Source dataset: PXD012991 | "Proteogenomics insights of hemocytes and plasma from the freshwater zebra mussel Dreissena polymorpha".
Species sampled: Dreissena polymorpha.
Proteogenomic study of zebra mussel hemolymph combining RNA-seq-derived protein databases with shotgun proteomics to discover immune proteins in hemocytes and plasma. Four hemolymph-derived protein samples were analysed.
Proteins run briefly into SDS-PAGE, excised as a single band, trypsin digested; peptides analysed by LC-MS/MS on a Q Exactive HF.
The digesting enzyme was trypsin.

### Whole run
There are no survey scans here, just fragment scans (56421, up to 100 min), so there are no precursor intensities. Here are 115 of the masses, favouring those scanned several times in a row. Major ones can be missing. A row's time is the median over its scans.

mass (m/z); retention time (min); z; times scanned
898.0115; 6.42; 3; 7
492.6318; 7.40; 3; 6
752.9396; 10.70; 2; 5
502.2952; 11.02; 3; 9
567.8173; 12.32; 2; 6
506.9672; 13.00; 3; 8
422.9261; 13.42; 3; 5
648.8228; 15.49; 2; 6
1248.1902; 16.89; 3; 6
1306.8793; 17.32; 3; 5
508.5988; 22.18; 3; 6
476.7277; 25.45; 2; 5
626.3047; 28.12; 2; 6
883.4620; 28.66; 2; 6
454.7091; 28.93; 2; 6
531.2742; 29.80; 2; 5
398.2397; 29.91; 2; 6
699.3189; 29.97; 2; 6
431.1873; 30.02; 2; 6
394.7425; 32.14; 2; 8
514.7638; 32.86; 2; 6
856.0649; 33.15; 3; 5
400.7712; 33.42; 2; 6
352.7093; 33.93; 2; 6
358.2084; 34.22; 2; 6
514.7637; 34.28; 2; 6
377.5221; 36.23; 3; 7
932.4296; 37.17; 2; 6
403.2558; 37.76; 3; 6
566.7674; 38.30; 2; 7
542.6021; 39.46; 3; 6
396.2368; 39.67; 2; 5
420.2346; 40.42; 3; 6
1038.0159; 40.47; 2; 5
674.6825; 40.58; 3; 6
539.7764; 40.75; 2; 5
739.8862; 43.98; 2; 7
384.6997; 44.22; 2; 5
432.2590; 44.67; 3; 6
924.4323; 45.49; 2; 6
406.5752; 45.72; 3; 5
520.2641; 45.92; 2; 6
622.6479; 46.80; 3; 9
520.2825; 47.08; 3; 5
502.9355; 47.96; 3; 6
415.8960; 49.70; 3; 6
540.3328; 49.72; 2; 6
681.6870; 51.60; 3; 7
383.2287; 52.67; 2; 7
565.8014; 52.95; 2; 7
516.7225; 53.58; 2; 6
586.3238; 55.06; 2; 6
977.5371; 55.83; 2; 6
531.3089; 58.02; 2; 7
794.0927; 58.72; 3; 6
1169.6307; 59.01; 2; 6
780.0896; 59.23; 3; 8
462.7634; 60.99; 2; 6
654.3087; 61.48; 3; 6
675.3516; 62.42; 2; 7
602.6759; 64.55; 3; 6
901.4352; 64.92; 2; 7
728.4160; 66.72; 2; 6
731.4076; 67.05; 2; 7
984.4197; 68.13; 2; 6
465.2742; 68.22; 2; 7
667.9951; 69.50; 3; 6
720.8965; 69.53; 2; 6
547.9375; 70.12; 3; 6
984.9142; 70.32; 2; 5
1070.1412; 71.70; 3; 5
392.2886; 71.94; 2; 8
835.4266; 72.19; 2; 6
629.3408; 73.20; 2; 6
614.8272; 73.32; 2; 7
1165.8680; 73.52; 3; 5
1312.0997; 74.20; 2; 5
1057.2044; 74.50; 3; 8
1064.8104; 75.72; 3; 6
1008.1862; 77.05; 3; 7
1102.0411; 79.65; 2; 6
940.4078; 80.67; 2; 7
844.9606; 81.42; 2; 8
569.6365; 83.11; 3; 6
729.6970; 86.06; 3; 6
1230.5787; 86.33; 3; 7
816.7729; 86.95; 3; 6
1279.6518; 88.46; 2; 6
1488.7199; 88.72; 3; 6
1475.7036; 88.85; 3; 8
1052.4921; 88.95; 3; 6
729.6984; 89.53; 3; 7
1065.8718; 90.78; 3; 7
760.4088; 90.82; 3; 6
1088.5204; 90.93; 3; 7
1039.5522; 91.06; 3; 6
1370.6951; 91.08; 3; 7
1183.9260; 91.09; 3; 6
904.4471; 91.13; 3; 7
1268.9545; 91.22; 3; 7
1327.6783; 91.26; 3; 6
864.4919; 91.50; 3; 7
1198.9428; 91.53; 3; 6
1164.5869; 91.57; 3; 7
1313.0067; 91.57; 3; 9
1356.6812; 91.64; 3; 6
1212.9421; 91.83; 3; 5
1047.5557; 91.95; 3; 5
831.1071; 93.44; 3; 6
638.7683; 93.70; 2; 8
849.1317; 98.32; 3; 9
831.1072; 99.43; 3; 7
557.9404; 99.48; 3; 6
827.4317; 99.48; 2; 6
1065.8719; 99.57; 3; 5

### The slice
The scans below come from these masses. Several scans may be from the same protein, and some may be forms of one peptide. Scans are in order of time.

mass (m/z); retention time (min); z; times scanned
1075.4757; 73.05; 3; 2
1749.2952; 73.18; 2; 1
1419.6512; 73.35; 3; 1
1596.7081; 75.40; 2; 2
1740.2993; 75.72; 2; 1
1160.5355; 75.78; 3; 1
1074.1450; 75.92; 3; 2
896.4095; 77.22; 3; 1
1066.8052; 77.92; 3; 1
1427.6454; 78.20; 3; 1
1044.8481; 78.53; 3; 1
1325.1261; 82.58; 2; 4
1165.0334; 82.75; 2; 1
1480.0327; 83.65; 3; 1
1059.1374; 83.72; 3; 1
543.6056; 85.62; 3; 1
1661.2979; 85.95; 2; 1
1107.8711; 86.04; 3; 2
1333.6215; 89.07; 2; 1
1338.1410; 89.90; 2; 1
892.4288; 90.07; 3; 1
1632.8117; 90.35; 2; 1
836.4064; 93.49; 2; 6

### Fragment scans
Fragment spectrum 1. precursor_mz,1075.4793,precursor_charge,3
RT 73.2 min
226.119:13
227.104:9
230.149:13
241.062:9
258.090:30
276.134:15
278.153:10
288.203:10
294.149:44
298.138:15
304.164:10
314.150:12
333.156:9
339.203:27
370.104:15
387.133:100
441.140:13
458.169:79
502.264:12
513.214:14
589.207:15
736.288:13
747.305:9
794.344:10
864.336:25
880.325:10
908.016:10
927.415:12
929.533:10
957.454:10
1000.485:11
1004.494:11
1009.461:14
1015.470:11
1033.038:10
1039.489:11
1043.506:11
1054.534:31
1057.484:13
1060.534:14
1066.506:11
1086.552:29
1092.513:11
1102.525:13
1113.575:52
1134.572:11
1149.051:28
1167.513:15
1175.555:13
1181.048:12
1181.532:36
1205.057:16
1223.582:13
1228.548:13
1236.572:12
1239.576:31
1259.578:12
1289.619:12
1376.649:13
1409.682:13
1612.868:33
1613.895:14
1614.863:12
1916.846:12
Peak assignments: y2-64 (230.15), b2 (258.09), y2 (294.15), b3 (387.13), b4 (458.17), b5 (589.21), b6 (736.29), b7 (864.34), y18(2+) (1015.47), y9 (1102.53), y21-64(2+) (1149.05), y21(2+) (1181.05), y22-17(2+) (1236.57), y10 (1239.58), y12 (1409.68), y17 (1916.85)
ID: C[+57.0215]PEAMFQPSFLGM[+31.9898]ESAGIHETTYNSIM[+15.9949]K
Posterior probability: 0.35
Next best: anything else, 0.65
From: Actin (DPMN_090958, A0A9D4QYS5), if the peptide is right

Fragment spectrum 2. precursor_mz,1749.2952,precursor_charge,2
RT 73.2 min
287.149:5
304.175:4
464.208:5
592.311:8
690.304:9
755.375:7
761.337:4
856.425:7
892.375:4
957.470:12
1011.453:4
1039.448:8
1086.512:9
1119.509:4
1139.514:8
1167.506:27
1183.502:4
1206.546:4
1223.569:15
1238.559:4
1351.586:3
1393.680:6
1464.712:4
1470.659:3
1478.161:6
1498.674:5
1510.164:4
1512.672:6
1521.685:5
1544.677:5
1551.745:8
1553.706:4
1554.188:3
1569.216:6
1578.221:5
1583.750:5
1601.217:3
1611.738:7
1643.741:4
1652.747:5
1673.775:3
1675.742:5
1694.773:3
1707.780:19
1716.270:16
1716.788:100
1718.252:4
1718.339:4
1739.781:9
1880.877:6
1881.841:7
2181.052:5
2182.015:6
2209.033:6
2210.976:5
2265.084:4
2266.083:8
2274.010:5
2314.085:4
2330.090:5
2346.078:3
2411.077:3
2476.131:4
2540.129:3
Peak assignments: b2-17 (287.15), b2 (304.18), b3 (464.21), y5 (592.31), b5 (690.30), y6 (755.38), b6 (761.34), y7 (856.43), b7 (892.38), y8 (957.47), a8 (1011.45), b8 (1039.45), y9 (1086.51), a9 (1139.51), b9 (1167.51), y10-17 (1206.55), y10 (1223.57), b11 (1351.59), y12 (1393.68), y13 (1464.71), a12 (1470.66), b12 (1498.67), b27-17(2+) (1544.68), y14 (1551.75), a13 (1583.75), b28-17(2+) (1601.22), b13 (1611.74), p-17(2+) (1739.78), y21-64 (2265.08), y21-64 isotope (2266.08), b21-64 (2346.08)
ID: FRC[+57.0215]PEAMFQPSFLGM[+15.9949]ESAGIHETTYNSIMK at M+2
Posterior probability: 0.99
From: Actin (DPMN_090958, A0A9D4QYS5)

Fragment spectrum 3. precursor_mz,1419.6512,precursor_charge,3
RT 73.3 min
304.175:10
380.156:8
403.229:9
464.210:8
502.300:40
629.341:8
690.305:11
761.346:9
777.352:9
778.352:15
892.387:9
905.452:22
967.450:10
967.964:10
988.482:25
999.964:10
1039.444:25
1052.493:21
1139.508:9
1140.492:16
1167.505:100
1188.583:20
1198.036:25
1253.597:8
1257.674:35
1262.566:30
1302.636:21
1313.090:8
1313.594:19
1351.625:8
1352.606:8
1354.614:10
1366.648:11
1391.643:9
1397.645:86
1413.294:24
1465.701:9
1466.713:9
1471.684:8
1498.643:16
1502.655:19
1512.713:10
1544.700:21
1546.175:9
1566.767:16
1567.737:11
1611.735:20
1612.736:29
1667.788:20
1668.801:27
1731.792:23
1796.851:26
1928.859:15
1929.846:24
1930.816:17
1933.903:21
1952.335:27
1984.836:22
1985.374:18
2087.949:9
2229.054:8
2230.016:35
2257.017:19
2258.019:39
Peak assignments: b2 (304.18), y3 (403.23), b3 (464.21), y4 (502.30), b5 (690.31), b6 (761.35), y6 (777.35), y6 isotope (778.35), b7 (892.39), y7 (905.45), y8-64 (988.48), b8 (1039.44), y8 (1052.49), a9 (1139.51), b9 (1167.51), y23-18(2+) (1313.09), y23-17(2+) (1313.59), b24-17(2+) (1354.61), y11 (1366.65), y12-64 (1465.70), y12-64 isotope (1466.71), b12 (1498.64), y13-64 (1566.77), b13 (1611.74), y13-18 (1612.74), y14 (1731.79), y15-64 (1796.85), b16 (1928.86), b16 isotope (1929.85), y16-64 (1933.90), b20 (2257.02), b20 isotope (2258.02)
ID: FRC[+57.0215]PEAMFQPSFLGMESAGIHETTYNSIM[+15.9949]KC[+57.0215]DVDIR at M+3
Posterior probability: 0.98
From: Actin (DPMN_090958, A0A9D4QYS5)

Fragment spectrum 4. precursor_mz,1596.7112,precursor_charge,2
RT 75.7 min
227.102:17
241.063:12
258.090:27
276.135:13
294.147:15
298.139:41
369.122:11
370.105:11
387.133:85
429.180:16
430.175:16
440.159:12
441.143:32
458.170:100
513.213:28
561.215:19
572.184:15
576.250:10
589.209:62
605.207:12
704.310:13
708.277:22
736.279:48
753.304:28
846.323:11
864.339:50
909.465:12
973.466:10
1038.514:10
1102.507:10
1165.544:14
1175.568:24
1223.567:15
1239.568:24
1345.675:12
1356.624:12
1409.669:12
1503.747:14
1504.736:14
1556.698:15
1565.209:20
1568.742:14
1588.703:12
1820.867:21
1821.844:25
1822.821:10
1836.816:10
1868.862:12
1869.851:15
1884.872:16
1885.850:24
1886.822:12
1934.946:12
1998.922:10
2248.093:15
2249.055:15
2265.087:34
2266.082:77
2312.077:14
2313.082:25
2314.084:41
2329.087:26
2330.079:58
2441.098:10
Peak assignments: b2 (258.09), y2 (294.15), internal PEA (298.14), b3-18 (369.12), b3 (387.13), internal PEAM (429.18), a4 (430.18), b4-18 (440.16), b4 (458.17), a5 (561.22), internal PEAMF (576.25), b5 (589.21), internal PEAMFQ (704.31), b6 (736.28), b7-18 (846.32), b7 (864.34), y8-64 (909.47), y8 (973.47), y9-64 (1038.51), y9 (1102.51), y10-64 (1175.57), y10 (1239.57), y12-64 (1345.68), y12 (1409.67), y14-64 (1503.75), y21-64 (2265.09), y21-64 isotope (2266.08), y21 (2329.09), y21 isotope (2330.08)
ID: C[+57.0215]PEAMFQPSFLGMESAGIHETTYNSIM[+15.9949]K
Posterior probability: 0.90
From: Actin (DPMN_090958, A0A9D4QYS5)

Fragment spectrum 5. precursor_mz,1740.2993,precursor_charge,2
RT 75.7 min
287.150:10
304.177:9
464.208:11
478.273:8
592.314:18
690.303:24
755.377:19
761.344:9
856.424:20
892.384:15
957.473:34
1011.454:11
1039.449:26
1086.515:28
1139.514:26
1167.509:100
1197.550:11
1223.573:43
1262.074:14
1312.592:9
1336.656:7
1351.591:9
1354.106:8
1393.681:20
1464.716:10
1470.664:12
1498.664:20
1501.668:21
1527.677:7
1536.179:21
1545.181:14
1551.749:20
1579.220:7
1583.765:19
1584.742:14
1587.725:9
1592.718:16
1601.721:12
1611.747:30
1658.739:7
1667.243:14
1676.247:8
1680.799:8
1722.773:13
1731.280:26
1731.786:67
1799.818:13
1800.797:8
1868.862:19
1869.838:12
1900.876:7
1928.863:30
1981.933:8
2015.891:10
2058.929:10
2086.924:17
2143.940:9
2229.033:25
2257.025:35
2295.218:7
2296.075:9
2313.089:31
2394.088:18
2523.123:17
Peak assignments: b2-17 (287.15), b2 (304.18), b3 (464.21), y4 (478.27), y5 (592.31), b5 (690.30), y6 (755.38), b6 (761.34), y7 (856.42), b7 (892.38), y8 (957.47), a8 (1011.45), b8 (1039.45), y9 (1086.52), a9 (1139.51), b9 (1167.51), b21(2+) (1197.55), y10 (1223.57), b22(2+) (1262.07), b23(2+) (1312.59), y11 (1336.66), b11 (1351.59), b24-18(2+) (1354.11), y12 (1393.68), y13 (1464.72), a12 (1470.66), b12 (1498.66), b26(2+) (1501.67), b27-18(2+) (1536.18), b27(2+) (1545.18), y14 (1551.75), b28-18(2+) (1592.72), b28(2+) (1601.72), b13 (1611.75), b29-17(2+) (1658.74), b29(2+) (1667.24), y15 (1680.80), p-18(2+) (1731.28), p-17(2+) (1731.79), b15 (1799.82), y17 (1868.86), b16 (1928.86), y18 (1981.93), b17 (2015.89), a18 (2058.93), b18 (2086.92), b19 (2143.94), a20 (2229.03), b20 (2257.03), y21-17 (2296.08), y21 (2313.09), b21 (2394.09), b22 (2523.12)
ID: FRC[+57.0215]PEAMFQPSFLGMESAGIHETTYNSIMK
Posterior probability: 0.99
From: Actin (DPMN_090958, A0A9D4QYS5)

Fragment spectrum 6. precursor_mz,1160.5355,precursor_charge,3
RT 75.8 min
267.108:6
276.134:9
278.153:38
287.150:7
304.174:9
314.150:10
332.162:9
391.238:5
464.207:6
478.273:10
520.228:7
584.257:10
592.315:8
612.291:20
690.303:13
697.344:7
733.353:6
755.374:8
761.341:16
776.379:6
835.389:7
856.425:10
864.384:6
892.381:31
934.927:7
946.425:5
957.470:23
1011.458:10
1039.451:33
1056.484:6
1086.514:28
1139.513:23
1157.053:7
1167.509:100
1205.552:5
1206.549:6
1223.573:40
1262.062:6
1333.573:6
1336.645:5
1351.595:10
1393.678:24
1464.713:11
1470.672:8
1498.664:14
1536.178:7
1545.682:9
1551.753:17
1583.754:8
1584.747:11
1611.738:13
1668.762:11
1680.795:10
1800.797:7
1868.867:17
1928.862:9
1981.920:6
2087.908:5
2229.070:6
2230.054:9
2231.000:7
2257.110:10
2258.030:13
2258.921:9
Same neutral mass as scan 5, at another charge and at about the same time. The peaks in common include that scan's y10, y11, y12, y13, y14, y15, y17 and y18.
Peak assignments: internal HE (267.11), internal FQ (276.13), y2 (278.15), b2-17 (287.15), b2 (304.17), internal PSF-18 (314.15), internal PSF (332.16), y3 (391.24), b3 (464.21), y4 (478.27), b8(2+) (520.23), b9(2+) (584.26), y5 (592.32), y10(2+) (612.29), b5 (690.30), y12(2+) (697.34), y6 (755.37), b6 (761.34), y14(2+) (776.38), y7 (856.43), a7 (864.38), b7 (892.38), y17(2+) (934.93), y8 (957.47), a8 (1011.46), b8 (1039.45), y19-17(2+) (1056.48), y9 (1086.51), a9 (1139.51), y21(2+) (1157.05), b9 (1167.51), y10-18 (1205.55), y10-17 (1206.55), y10 (1223.57), b22(2+) (1262.06), b11-18 (1333.57), y11 (1336.65), b11 (1351.60), y12 (1393.68), y13 (1464.71), a12 (1470.67), b12 (1498.66), b27-18(2+) (1536.18), y14 (1551.75), a13 (1583.75), a13 isotope (1584.75), b13 (1611.74), b14 (1668.76), y15 (1680.80), y17 (1868.87), b16 (1928.86), y18 (1981.92)
ID: FRC[+57.0215]PEAMFQPSFLGMESAGIHETTYNSIMK
Posterior probability: 0.99
From: Actin (DPMN_090958, A0A9D4QYS5)

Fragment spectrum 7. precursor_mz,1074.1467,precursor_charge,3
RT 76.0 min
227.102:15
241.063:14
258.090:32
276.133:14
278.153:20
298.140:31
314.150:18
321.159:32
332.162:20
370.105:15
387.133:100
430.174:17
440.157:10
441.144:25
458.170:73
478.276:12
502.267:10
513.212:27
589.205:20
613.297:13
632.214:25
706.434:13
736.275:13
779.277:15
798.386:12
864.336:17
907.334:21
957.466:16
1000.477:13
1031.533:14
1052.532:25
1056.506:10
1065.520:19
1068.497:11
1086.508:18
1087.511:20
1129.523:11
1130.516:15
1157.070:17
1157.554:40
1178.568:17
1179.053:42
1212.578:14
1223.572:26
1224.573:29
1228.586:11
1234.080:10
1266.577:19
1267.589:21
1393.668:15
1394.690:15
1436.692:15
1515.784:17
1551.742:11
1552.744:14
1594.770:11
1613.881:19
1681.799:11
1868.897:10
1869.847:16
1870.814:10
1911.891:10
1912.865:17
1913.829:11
Compared with scan 4, the neutral mass is about 28.01 Da heavier. Shared peaks include that scan's b2, b3, b4, b5, b6 and b7.
Peak assignments: b2 (258.09), y2 (278.15), internal PEA (298.14), internal PSF-18 (314.15), internal PSF (332.16), b3 (387.13), a4 (430.17), b4-18 (440.16), b4 (458.17), y4 (478.28), internal PSFLG (502.27), b5 (589.21), b6 (736.28), b7 (864.34), y8 (957.47), y9-18 (1068.50), y9 (1086.51), y9 isotope (1087.51), y20(2+) (1130.52), y21(2+) (1179.05), y10 (1223.57), y10 isotope (1224.57), y22-18(2+) (1234.08), y12 (1393.67), y14 (1551.74), y14 isotope (1552.74), y17 (1912.87)
ID: C[+57.0215]PEAMFQPSFLGME[+43.9898]SAGIHETTYNSIMK
Posterior probability: 0.85
Next best: anything else, 0.15
From: Actin (DPMN_090958, A0A9D4QYS5)

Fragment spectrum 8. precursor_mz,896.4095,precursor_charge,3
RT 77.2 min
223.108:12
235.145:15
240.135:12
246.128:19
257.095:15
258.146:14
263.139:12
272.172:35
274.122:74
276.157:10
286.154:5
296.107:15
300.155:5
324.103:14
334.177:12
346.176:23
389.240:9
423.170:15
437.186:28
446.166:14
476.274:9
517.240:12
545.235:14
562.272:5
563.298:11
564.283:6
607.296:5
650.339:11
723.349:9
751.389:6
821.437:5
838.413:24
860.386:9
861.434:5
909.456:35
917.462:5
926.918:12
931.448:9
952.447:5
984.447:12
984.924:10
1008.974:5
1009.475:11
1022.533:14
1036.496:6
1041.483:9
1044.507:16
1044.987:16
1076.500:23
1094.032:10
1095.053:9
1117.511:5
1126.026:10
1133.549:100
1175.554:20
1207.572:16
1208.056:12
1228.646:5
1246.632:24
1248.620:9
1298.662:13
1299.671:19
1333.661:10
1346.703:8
Peak assignments: internal YV-28 (235.15), a2 (246.13), y2-18 (258.15), internal YV (263.14), b2 (274.12), y2 (276.16), internal C[+57.0215]Y-28 (296.11), internal ALD (300.16), internal C[+57.0215]Y (324.10), internal YVA (334.18), y3 (389.24), internal C[+57.0215]YV (423.17), b3 (437.19), y4 (476.27), y5 (563.30), b5 (607.30), y6 (650.34), y7 (751.39), y8 (838.41), y9 (909.46), y16(2+) (926.92), y17(2+) (984.45), y10 (1022.53), y19(2+) (1076.50), y20-64(2+) (1094.03), y20-17(2+) (1117.51), y20(2+) (1126.03), y11-17 (1133.55), y21-64(2+) (1175.55), y21(2+) (1207.57)
ID: LC[+57.0215]YVALDFEQEM[+15.9949]QIASTSSSLEK with a sodium ion in place of a proton (+21.982 Da) (unlocalised)
Posterior probability: 0.90
From: Actin (DPMN_090958, A0A9D4QYS5)

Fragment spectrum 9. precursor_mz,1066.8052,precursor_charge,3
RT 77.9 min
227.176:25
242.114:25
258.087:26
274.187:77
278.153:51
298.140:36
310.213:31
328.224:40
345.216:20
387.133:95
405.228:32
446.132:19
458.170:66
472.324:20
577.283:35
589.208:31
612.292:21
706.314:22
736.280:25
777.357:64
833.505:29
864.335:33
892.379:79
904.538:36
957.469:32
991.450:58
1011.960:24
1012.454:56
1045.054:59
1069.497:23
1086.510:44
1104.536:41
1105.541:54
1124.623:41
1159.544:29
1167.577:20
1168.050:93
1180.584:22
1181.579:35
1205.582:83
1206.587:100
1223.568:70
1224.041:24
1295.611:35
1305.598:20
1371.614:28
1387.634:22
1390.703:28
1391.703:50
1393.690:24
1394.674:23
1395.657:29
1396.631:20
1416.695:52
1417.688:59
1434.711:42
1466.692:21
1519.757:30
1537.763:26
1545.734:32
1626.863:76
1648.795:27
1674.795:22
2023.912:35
Peak assignments: b2 (258.09), y2 (278.15), internal PEA (298.14), b3 (387.13), b4 (458.17), b5 (589.21), y10(2+) (612.29), b6 (736.28), b7 (864.34), y8 (957.47), y9-17 (1069.50), y9 (1086.51), y21(2+) (1168.05), y10 (1223.57), y23(2+) (1305.60), y12 (1393.69)
ID: C[+57.0215]PEAMFQPSFLGMESAGIHETTYNSIMK + a sodium ion in place of a proton (+21.982 Da) (site open)
Posterior probability: 0.40
Next best: anything else, 0.60
From: Actin (DPMN_090958, A0A9D4QYS5), if the peptide is right

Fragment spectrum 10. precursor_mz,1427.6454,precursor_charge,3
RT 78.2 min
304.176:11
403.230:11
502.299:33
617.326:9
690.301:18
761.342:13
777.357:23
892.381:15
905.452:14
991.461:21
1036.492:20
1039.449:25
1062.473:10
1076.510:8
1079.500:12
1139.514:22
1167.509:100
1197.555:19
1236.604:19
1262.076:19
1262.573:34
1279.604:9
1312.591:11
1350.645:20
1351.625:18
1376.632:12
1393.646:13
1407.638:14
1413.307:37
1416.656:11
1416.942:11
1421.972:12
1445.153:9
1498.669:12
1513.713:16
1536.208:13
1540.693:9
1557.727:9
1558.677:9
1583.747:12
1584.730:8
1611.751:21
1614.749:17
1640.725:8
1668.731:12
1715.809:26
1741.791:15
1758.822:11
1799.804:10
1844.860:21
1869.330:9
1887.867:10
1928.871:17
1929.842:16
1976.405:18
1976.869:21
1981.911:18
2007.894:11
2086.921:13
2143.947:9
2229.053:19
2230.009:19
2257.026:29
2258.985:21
Peak assignments: none made
ID: unknown

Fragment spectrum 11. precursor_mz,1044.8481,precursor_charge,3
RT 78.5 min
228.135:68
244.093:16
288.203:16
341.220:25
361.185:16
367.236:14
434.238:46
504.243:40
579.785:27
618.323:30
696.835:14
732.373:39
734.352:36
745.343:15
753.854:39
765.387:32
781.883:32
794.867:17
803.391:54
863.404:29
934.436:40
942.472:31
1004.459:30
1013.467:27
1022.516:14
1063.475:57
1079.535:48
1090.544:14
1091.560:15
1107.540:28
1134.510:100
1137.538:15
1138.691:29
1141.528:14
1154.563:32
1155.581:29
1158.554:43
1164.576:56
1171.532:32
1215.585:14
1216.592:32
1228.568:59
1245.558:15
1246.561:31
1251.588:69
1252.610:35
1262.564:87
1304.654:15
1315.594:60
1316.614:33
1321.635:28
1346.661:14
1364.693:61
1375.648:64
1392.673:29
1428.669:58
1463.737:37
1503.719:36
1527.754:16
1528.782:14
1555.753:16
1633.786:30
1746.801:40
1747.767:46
Peak assignments: y3 (361.19), b9(2+) (579.79), y6 (618.32), b11(2+) (696.84), b12-17(2+) (745.34), b12(2+) (753.85), y7 (765.39), b13-17(2+) (794.87), b13(2+) (803.39), y9 (1013.47), y11-64 (1107.54), b9-17 (1141.53), b9 (1158.55), y11 (1171.53), y12 (1228.57), y13 (1315.59), b10 (1321.64), y14-64 (1364.69), b11-17 (1375.65), b11 (1392.67), y14 (1428.67), y15 (1527.75)
ID: C[+57.0215]DVDIRK[+43.0058]DLYANVVLSGGTTM[+15.9949]FSGIADR
Posterior probability: 0.30
Next best: anything else, 0.70
From: Actin (DPMN_090958, A0A9D4QYS5), if the peptide is right

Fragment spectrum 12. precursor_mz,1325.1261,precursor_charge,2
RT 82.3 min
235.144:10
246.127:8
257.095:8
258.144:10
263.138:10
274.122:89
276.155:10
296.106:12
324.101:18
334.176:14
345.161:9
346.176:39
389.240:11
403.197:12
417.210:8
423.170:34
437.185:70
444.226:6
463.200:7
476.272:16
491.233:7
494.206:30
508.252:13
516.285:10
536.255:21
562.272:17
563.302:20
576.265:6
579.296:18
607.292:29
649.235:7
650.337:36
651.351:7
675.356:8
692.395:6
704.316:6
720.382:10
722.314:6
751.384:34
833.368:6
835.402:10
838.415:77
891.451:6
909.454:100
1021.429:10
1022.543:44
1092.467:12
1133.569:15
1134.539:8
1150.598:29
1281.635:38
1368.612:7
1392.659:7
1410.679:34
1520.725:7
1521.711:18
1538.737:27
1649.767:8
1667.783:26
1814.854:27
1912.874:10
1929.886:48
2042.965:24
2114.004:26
Relative to scan 8, this peptide measures about 37.97 Da lighter. Recurring here: scan 8's y3, y4, y5, y6, y7, y8, y9 and y10.
Peak assignments: internal YV-28 (235.14), a2 (246.13), y2-18 (258.14), internal YV (263.14), b2 (274.12), y2 (276.16), internal C[+57.0215]Y-28 (296.11), internal C[+57.0215]Y (324.10), internal YVA (334.18), y3 (389.24), internal C[+57.0215]YV (423.17), b3 (437.19), internal MQIA (444.23), y4 (476.27), internal C[+57.0215]YVA (494.21), b4 (536.26), y5 (563.30), a5 (579.30), b5 (607.29), y6 (650.34), b6 (720.38), y7 (751.38), b7 (835.40), y8 (838.42), y9-18 (891.45), y9 (909.45), y10 (1022.54), y11-17 (1133.57), y11 (1150.60), y12 (1281.64), b11 (1368.61), y13-18 (1392.66), y13 (1410.68), y14-18 (1520.73), y14-17 (1521.71), y14 (1538.74), y15-18 (1649.77), y15 (1667.78), y16 (1814.85), y17 (1929.89), y18 (2042.97), y19 (2114.00)
ID: LC[+57.0215]YVALDFEQEMQIASTSSSLEK
Posterior probability: 0.99
From: Actin (DPMN_090958, A0A9D4QYS5)

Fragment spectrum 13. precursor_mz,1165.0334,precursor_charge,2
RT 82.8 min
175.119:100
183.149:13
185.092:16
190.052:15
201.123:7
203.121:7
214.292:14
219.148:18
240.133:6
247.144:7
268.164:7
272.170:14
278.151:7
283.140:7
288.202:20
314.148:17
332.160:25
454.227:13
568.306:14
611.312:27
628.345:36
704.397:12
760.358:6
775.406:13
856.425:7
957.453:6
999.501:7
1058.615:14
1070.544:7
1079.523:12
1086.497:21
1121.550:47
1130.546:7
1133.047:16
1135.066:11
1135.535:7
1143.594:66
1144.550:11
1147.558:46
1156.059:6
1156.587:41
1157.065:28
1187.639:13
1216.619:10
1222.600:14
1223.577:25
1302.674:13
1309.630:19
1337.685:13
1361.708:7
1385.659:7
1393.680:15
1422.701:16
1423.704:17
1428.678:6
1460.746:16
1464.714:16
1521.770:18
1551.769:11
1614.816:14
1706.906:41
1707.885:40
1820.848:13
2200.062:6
Relative to scan 5, this peptide measures about 1150.53 Da lighter. Recurring here: that scan's y7, y8, y9, y10, y12, y13 and y14.
Peak assignments: b2 (185.09), y2 (278.15), b3-18 (314.15), b3 (332.16), y7 (856.43), y8 (957.45), y9 (1086.50), p-64(2+) (1133.05), p-18(2+) (1156.06), y10 (1223.58), y12 (1393.68), y13 (1464.71), y14 (1551.77), y17-64 (1820.85)
ID: PSFLGM[+15.9949]ESAGIHETTYNSIMK
Posterior probability: 0.90
From: Actin (DPMN_090958, A0A9D4QYS5)

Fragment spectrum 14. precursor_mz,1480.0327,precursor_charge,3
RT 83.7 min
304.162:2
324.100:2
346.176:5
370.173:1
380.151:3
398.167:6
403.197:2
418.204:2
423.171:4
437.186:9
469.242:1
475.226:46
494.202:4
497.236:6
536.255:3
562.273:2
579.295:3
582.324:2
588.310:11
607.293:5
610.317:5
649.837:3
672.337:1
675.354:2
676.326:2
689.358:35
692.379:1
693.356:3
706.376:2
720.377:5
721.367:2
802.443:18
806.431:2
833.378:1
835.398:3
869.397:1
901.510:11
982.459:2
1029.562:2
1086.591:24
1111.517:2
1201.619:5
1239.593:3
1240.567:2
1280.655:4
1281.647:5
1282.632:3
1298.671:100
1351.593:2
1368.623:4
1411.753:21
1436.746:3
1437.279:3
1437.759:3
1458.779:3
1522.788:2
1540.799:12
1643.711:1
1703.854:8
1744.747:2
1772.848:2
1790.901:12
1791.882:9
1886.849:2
Peak assignments: y2 (304.16), internal C[+57.0215]Y (324.10), internal PDGQ (398.17), y3 (418.20), internal C[+57.0215]YV (423.17), b3 (437.19), y4 (475.23), internal PDGQV (497.24), b4 (536.26), a5 (579.30), y5 (588.31), b5 (607.29), internal PDGQVI (610.32), y12(2+) (649.84), y6-17 (672.34), y6 (689.36), a6 (692.38), y13(2+) (706.38), b6 (720.38), y7 (802.44), b7 (835.40), y8 (901.51), y9 (1029.56), y10 (1086.59), b9 (1111.52), y11 (1201.62), y12-18 (1280.66), y12-17 (1281.65), y12 (1298.67), b11-17 (1351.59), b11 (1368.62), y13 (1411.75), y14-18 (1522.79), y14 (1540.80), b13 (1643.71), y15 (1703.85), y16 (1790.90)
ID: LC[+57.0215]YVALDFEQEM[+15.9949]QIASTSSSLEKSYELPDGQVITIGNER at M+1
Posterior probability: 0.70
Next best: LC[+57.0215]YVALDFEQEM[+15.9949]Q[+0.9840]IASTSSSLEKSYELPDGQVITIGNER, 0.10; LC[+57.0215]YVALDFEQ[+0.9840]EM[+15.9949]QIASTSSSLEKSYELPDGQVITIGNER, 0.05
A deamidated peptide is hard to tell from a heavier isotope of the unmodified one.
From: Actin (DPMN_090958, A0A9D4QYS5)

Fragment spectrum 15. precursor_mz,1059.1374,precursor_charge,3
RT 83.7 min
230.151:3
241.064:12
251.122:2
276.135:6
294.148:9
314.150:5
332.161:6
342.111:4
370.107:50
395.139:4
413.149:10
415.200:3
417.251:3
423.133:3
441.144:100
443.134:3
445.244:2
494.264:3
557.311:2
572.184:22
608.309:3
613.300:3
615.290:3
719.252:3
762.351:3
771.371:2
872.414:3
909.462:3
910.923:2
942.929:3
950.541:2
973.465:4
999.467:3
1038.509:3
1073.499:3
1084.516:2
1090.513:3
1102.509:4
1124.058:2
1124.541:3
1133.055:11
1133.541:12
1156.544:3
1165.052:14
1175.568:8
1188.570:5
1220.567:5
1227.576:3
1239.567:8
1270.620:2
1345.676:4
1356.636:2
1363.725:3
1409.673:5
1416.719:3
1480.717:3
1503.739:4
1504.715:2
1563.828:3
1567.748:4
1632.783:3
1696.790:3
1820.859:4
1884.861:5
Relative to scan 4, this peptide measures about 17.02 Da lighter. Recurring here: that scan's y2, y8, y9, y10 and y12. Shifted by that mass: that scan's b3 to 370.11, b4 to 441.14, b5 to 572.18, b6 to 719.25.
Peak assignments: y2-64 (230.15), b2 (241.06), y2-18 (276.14), y2 (294.15), internal PSF-18 (314.15), internal PSF (332.16), a3 (342.11), b3 (370.11), a4 (413.15), b4-18 (423.13), b4 (441.14), internal PSFL (445.24), y4 (494.26), b5 (572.18), y5 (608.31), b6 (719.25), y6 (771.37), y7 (872.41), y8-64 (909.46), y17-64(2+) (910.92), y17(2+) (942.93), y8 (973.47), y18(2+) (999.47), y9-64 (1038.51), y9 (1102.51), y21(2+) (1165.05), y10-64 (1175.57), y22-17(2+) (1220.57), y10 (1239.57), y12-64 (1345.68), y12 (1409.67), y13-64 (1416.72), y13 (1480.72), y14-64 (1503.74), y14 (1567.75), y15-64 (1632.78), y15 (1696.79), y17-64 (1820.86), y17 (1884.86)
ID: C[+39.9949]PEAMFQPSFLGMESAGIHETTYNSIM[+15.9949]K
Posterior probability: 0.75
Next best: anything else, 0.25
From: Actin (DPMN_090958, A0A9D4QYS5), if the peptide is right

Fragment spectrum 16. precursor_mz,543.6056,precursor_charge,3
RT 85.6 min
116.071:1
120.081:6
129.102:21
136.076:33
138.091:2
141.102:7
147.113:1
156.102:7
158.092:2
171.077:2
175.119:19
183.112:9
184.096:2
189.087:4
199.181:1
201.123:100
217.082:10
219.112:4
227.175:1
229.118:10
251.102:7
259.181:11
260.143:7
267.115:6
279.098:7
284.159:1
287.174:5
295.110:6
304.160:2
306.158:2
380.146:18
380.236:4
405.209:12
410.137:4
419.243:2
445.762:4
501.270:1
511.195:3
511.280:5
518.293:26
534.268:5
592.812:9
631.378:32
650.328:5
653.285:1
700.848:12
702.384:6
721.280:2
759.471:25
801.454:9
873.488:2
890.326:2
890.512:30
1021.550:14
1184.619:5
Peak assignments: immonium Y (136.08), y1-17 (158.09), y1 (175.12), internal TD-28 (189.09), internal IL-28 (199.18), a2 (201.12), internal TD (217.08), internal IL (227.18), b2 (229.12), internal DY-28 (251.10), internal MK (260.14), internal YM-28 (267.12), internal DY (279.10), internal YM (295.11), y2 (304.16), internal TDY (380.15), y6(2+) (380.24), y3 (405.21), internal DYM (410.14), y7(2+) (445.76), y4-17 (501.27), y8(2+) (511.28), y4 (518.29), y9(2+) (592.81), y5 (631.38), y10(2+) (650.33), y11(2+) (700.85), b6-18 (721.28), y6 (759.47), y7-17 (873.49), y7 (890.51), y8 (1021.55), y9 (1184.62)
ID: DLTDYMMKILTER
Posterior probability: 0.99
From: Actin (DPMN_090958, A0A9D4QYS5)

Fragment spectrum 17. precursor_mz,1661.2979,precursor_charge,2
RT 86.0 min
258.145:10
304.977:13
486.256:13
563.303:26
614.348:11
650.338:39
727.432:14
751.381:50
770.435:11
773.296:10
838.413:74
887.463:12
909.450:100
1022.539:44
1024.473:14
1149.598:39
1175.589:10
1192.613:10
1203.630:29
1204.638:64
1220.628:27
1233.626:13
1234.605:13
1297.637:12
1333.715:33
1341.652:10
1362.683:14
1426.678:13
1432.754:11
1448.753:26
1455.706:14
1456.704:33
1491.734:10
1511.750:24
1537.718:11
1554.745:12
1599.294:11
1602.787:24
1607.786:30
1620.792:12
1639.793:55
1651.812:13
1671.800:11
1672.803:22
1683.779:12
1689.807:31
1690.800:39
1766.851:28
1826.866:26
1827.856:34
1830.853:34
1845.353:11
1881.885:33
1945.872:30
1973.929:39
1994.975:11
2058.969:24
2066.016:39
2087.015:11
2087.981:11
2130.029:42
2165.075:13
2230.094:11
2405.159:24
Peak assignments: none made
ID: unassigned

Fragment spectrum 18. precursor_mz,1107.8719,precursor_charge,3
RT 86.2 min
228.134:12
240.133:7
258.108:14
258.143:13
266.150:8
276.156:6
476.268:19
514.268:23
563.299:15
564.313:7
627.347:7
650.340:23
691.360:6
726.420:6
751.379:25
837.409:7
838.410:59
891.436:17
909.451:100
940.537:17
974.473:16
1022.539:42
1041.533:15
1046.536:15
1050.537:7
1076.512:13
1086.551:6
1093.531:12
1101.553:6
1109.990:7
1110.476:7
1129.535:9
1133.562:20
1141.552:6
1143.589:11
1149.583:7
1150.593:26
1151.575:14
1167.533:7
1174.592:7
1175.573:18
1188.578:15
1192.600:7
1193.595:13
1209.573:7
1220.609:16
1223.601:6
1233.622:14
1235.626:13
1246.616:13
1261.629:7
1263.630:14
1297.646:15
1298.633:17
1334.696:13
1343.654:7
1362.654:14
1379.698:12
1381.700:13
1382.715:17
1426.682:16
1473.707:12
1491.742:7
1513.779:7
Peak assignments: internal EQ (258.11), y2-18 (258.14), y2 (276.16), y4 (476.27), y5 (563.30), y6 (650.34), y7 (751.38), y8 (838.41), y9-18 (891.44), y9 (909.45), y10 (1022.54), b8-17 (1076.51), b8 (1093.53), y11-17 (1133.56), y11 (1150.59), b9-18 (1174.59), b9-17 (1175.57), b9 (1192.60), y12-64 (1233.62), b10-17 (1246.62), b10 (1263.63), y12 (1297.65), y13 (1426.68), b12 (1491.74)
ID: DIKEK[+43.0058]LC[+57.0215]YVALDFEQEM[+15.9949]QIASTSSSLEK
Posterior probability: 0.45
Next best: DIK[+43.0058]EKLC[+57.0215]YVALDFEQEM[+15.9949]QIASTSSSLEK, 0.40
Same sequence; the site is what is uncertain.
From: Actin (DPMN_090958, A0A9D4QYS5)

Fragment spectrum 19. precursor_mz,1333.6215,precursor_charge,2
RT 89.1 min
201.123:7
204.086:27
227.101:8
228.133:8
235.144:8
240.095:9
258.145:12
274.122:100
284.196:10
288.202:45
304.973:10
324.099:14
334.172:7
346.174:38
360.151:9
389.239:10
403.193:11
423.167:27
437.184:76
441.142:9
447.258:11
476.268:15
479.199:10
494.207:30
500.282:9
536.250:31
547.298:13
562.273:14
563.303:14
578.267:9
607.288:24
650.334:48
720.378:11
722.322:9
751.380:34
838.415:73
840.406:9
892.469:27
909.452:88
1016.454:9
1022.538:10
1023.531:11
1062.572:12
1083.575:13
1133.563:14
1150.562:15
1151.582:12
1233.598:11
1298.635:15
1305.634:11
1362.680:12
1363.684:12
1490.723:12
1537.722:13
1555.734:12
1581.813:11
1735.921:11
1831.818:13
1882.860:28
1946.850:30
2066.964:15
Compared with scan 12, the neutral mass is about 16.99 Da heavier. Recurring here: that scan's y3, y4, y5, y6, y7, y8, y9 and y10. Shifted by that mass: scan 12's y12 to 1298.64, y14 to 1555.73, y16 to 1831.82, y17 to 1946.85.
Peak assignments: internal SL (201.12), y2-18 (258.15), b2 (274.12), internal VAL (284.20), internal C[+57.0215]Y (324.10), y3 (389.24), internal C[+57.0215]YV (423.17), b3 (437.18), internal YVAL (447.26), y4 (476.27), internal C[+57.0215]YVA (494.21), b4 (536.25), y5 (563.30), b5 (607.29), y6 (650.33), b6 (720.38), y7 (751.38), y8 (838.42), y9 (909.45), y10 (1022.54), y11-18 (1133.56), y11 (1151.58), y12 (1298.64), y14-18 (1537.72), y14 (1555.73), y16 (1831.82), y17-64 (1882.86), y17 (1946.85), y19-64 (2066.96)
ID: LC[+57.0215]YVALDFEQEM[+15.9949]Q[+0.9840]IASTSSSLEK
Posterior probability: 0.95
From: Actin (DPMN_090958, A0A9D4QYS5)

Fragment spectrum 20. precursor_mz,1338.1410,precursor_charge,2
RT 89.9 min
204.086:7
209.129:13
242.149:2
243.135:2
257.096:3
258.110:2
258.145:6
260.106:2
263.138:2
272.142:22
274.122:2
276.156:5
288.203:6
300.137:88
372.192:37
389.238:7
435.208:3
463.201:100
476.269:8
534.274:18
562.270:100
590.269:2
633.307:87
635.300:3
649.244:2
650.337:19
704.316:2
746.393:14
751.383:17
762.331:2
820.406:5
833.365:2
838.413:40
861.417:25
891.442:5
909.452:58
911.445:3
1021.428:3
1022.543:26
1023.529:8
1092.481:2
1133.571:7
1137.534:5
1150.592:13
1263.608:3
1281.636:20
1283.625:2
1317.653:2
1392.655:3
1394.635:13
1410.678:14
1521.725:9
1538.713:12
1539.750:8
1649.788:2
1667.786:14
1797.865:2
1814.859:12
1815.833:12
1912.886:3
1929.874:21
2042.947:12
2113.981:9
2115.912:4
Against scan 12, the neutral mass is about 26.03 Da heavier. Shared peaks include scan 12's y11, y12, y13, y15, y16, y17, y18 and y19. Moved by the same mass: that scan's b7 to 861.42, b11 to 1394.64.
Peak assignments: internal QI (242.15), internal LE (243.14), internal EQ (258.11), y2-18 (258.15), internal MQ (260.11), internal YV (263.14), a2 (272.14), y2 (276.16), b2 (300.14), y3 (389.24), a3 (435.21), b3 (463.20), y4 (476.27), a4 (534.27), b4 (562.27), b5 (633.31), y6 (650.34), b6 (746.39), y7 (751.38), y8-18 (820.41), y8 (838.41), b7 (861.42), y9-18 (891.44), y9 (909.45), y10 (1022.54), y11-17 (1133.57), b9 (1137.53), y11 (1150.59), y12-18 (1263.61), y12 (1281.64), y13-18 (1392.66), b11 (1394.64), y13 (1410.68), y14-17 (1521.73), y15-18 (1649.79), y15 (1667.79), y16 (1814.86), y17 (1929.87), y18 (2042.95), y19 (2113.98)
ID: [+26.0157]-LC[+57.0215]YVALDFEQEMQIASTSSSLEK
Posterior probability: 0.90
From: Actin (DPMN_090958, A0A9D4QYS5)

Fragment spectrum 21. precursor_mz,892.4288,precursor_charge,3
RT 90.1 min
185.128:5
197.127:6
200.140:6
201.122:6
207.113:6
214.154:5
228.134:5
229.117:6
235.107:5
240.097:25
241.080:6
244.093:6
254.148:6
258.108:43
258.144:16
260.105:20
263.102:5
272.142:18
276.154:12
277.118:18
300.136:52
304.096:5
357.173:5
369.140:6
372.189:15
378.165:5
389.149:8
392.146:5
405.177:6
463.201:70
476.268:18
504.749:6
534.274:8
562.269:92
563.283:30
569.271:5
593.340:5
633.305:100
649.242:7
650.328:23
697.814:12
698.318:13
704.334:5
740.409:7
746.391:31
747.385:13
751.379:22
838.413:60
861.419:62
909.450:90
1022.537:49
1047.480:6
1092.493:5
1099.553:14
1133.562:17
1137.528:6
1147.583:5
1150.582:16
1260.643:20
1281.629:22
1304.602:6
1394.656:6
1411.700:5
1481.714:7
Same neutral mass as scan 20, in a different charge state and at about the same time. The peaks in common include scan 20's y4, y6, y7, y8, y9, y10, y11 and y12.
Peak assignments: internal AL (185.13), internal SL (201.12), internal LD (229.12), internal DF-28 (235.11), internal EQ-18 (240.10), internal EQ (258.11), y2-18 (258.14), internal MQ (260.11), internal DF (263.10), a2 (272.14), y2 (276.15), internal FE (277.12), b2 (300.14), internal QEM (389.15), internal DFE (392.15), internal FEQ (405.18), b3 (463.20), y4 (476.27), a4 (534.27), b4 (562.27), b5 (633.31), y6 (650.33), b6 (746.39), y7 (751.38), y8 (838.41), b7 (861.42), y9 (909.45), y10 (1022.54), y11-17 (1133.56), b9 (1137.53), y11 (1150.58), y12 (1281.63)
ID: [+26.0157]-LC[+57.0215]YVALDFEQEMQIASTSSSLEK
Posterior probability: 0.90
From: Actin (DPMN_090958, A0A9D4QYS5)

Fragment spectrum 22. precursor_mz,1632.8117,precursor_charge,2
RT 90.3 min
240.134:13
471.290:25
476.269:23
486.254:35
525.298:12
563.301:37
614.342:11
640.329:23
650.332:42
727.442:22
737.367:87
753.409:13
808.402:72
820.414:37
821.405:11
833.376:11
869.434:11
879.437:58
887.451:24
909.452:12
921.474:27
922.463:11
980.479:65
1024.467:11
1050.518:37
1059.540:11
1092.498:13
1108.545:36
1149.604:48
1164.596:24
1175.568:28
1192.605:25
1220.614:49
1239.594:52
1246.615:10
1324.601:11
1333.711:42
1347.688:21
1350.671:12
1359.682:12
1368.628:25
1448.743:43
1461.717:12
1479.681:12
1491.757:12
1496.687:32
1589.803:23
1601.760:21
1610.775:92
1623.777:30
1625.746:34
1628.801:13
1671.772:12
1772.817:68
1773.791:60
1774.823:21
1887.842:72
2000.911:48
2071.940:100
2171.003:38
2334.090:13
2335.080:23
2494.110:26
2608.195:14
Peak assignments: y4 (476.27), b4 (486.25), y5 (563.30), b5 (614.34), y6 (650.33), b6 (727.44), y8-18 (820.41), b7 (887.45), y9 (909.45), b8 (1050.52), b9 (1149.60), b10 (1220.61), b11 (1333.71), b23(2+) (1350.67), b12 (1448.74)
ID: DIKEKLC[+57.0215]YVALDFEQEMQIASTSSSLEK at M+2
Posterior probability: 0.85
Next best: anything else, 0.15
From: Actin (DPMN_090958, A0A9D4QYS5)

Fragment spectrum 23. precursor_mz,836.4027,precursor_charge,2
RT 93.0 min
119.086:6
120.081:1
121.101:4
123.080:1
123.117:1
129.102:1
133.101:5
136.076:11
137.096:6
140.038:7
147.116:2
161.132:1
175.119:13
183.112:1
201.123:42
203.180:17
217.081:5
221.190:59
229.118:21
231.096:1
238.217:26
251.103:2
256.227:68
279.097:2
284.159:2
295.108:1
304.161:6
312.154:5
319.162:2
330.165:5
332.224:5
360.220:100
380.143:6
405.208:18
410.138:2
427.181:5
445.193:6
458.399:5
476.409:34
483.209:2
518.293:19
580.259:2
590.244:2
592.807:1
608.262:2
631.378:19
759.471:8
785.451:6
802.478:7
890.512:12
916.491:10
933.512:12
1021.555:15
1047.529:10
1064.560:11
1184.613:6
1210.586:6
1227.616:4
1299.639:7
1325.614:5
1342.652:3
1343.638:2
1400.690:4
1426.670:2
Against scan 16, this peptide measures about 43.00 Da heavier. Shared peaks include that scan's b2, y1, y2, y3, y4 and y5. Shifted by that mass: scan 16's y6 to 802.48, y7 to 933.51, y8 to 1064.56, y9 to 1227.62.
Peak assignments: immonium Y (136.08), y1 (175.12), a2 (201.12), b2 (229.12), y2 (304.16), b3-18 (312.15), b3 (330.17), internal TDY (380.14), y3 (405.21), internal DYM (410.14), b4-18 (427.18), b4 (445.19), y4 (518.29), a5 (580.26), b5-18 (590.24), b5 (608.26), y5 (631.38), y6-17 (785.45), y6 (802.48), y7-17 (916.49), y7 (933.51), y8-17 (1047.53), y8 (1064.56), y9-17 (1210.59), y9 (1227.62), y10-17 (1325.61), y10 (1342.65), y11-17 (1426.67)
ID: DLTDYMMK[+43.0058]ILTER
Posterior probability: 0.90
From: Actin (DPMN_090958, A0A9D4QYS5)

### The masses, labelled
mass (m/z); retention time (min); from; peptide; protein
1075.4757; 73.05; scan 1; C[+57.0215]PEAMFQPSFLGM[+31.9898]ESAGIHETTYNSIM[+15.9949]K (only a guess); Actin (A0A9D4QYS5), if the peptide is right
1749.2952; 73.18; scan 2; FRC[+57.0215]PEAMFQPSFLGM[+15.9949]ESAGIHETTYNSIMK at M+2; Actin (A0A9D4QYS5)
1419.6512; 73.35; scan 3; FRC[+57.0215]PEAMFQPSFLGMESAGIHETTYNSIM[+15.9949]KC[+57.0215]DVDIR at M+3; Actin (A0A9D4QYS5)
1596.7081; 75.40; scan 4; C[+57.0215]PEAMFQPSFLGMESAGIHETTYNSIM[+15.9949]K; Actin (A0A9D4QYS5)
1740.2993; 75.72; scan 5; FRC[+57.0215]PEAMFQPSFLGMESAGIHETTYNSIMK; Actin (A0A9D4QYS5)
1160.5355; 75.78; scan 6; FRC[+57.0215]PEAMFQPSFLGMESAGIHETTYNSIMK; Actin (A0A9D4QYS5)
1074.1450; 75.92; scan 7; C[+57.0215]PEAMFQPSFLGME[+43.9898]SAGIHETTYNSIMK; Actin (A0A9D4QYS5)
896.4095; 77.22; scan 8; LC[+57.0215]YVALDFEQEM[+15.9949]QIASTSSSLEK, carrying a sodium ion in place of a proton (+21.982 Da) at an undetermined site; Actin (A0A9D4QYS5)
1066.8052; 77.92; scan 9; C[+57.0215]PEAMFQPSFLGMESAGIHETTYNSIMK, carrying a sodium ion in place of a proton (+21.982 Da) at an undetermined site (only a guess); Actin (A0A9D4QYS5), if the peptide is right
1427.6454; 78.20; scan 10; not assigned; -
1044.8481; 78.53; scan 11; C[+57.0215]DVDIRK[+43.0058]DLYANVVLSGGTTM[+15.9949]FSGIADR (only a guess); Actin (A0A9D4QYS5), if the peptide is right
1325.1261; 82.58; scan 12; LC[+57.0215]YVALDFEQEMQIASTSSSLEK; Actin (A0A9D4QYS5)
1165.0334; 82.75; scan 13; PSFLGM[+15.9949]ESAGIHETTYNSIMK; Actin (A0A9D4QYS5)
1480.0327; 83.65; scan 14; LC[+57.0215]YVALDFEQEM[+15.9949]QIASTSSSLEKSYELPDGQVITIGNER at M+1 (uncertain); Actin (A0A9D4QYS5)
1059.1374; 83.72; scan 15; C[+39.9949]PEAMFQPSFLGMESAGIHETTYNSIM[+15.9949]K (uncertain); Actin (A0A9D4QYS5), if the peptide is right
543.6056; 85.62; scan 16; DLTDYMMKILTER; Actin (A0A9D4QYS5)
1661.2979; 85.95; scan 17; not assigned; -
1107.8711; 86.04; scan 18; DIKEK[+43.0058]LC[+57.0215]YVALDFEQEM[+15.9949]QIASTSSSLEK (site uncertain); Actin (A0A9D4QYS5)
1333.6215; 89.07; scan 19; LC[+57.0215]YVALDFEQEM[+15.9949]Q[+0.9840]IASTSSSLEK; Actin (A0A9D4QYS5)
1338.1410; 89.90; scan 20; [+26.0157]-LC[+57.0215]YVALDFEQEMQIASTSSSLEK; Actin (A0A9D4QYS5)
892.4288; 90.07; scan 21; [+26.0157]-LC[+57.0215]YVALDFEQEMQIASTSSSLEK; Actin (A0A9D4QYS5)
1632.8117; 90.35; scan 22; DIKEKLC[+57.0215]YVALDFEQEMQIASTSSSLEK at M+2; Actin (A0A9D4QYS5)
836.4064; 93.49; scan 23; DLTDYMMK[+43.0058]ILTER; Actin (A0A9D4QYS5)

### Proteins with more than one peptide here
- Scans 2, 3, 4, 5, 6, 7, 8, 12, 13, 14, 16, 18, 19, 20, 21, 22 and 23: 8 peptides of Actin (DPMN_090958, A0A9D4QYS5). These scans cover residues 185-197 and 212-291 of its 376 residues. Scans 1, 9, 11 and 15 may belong here too.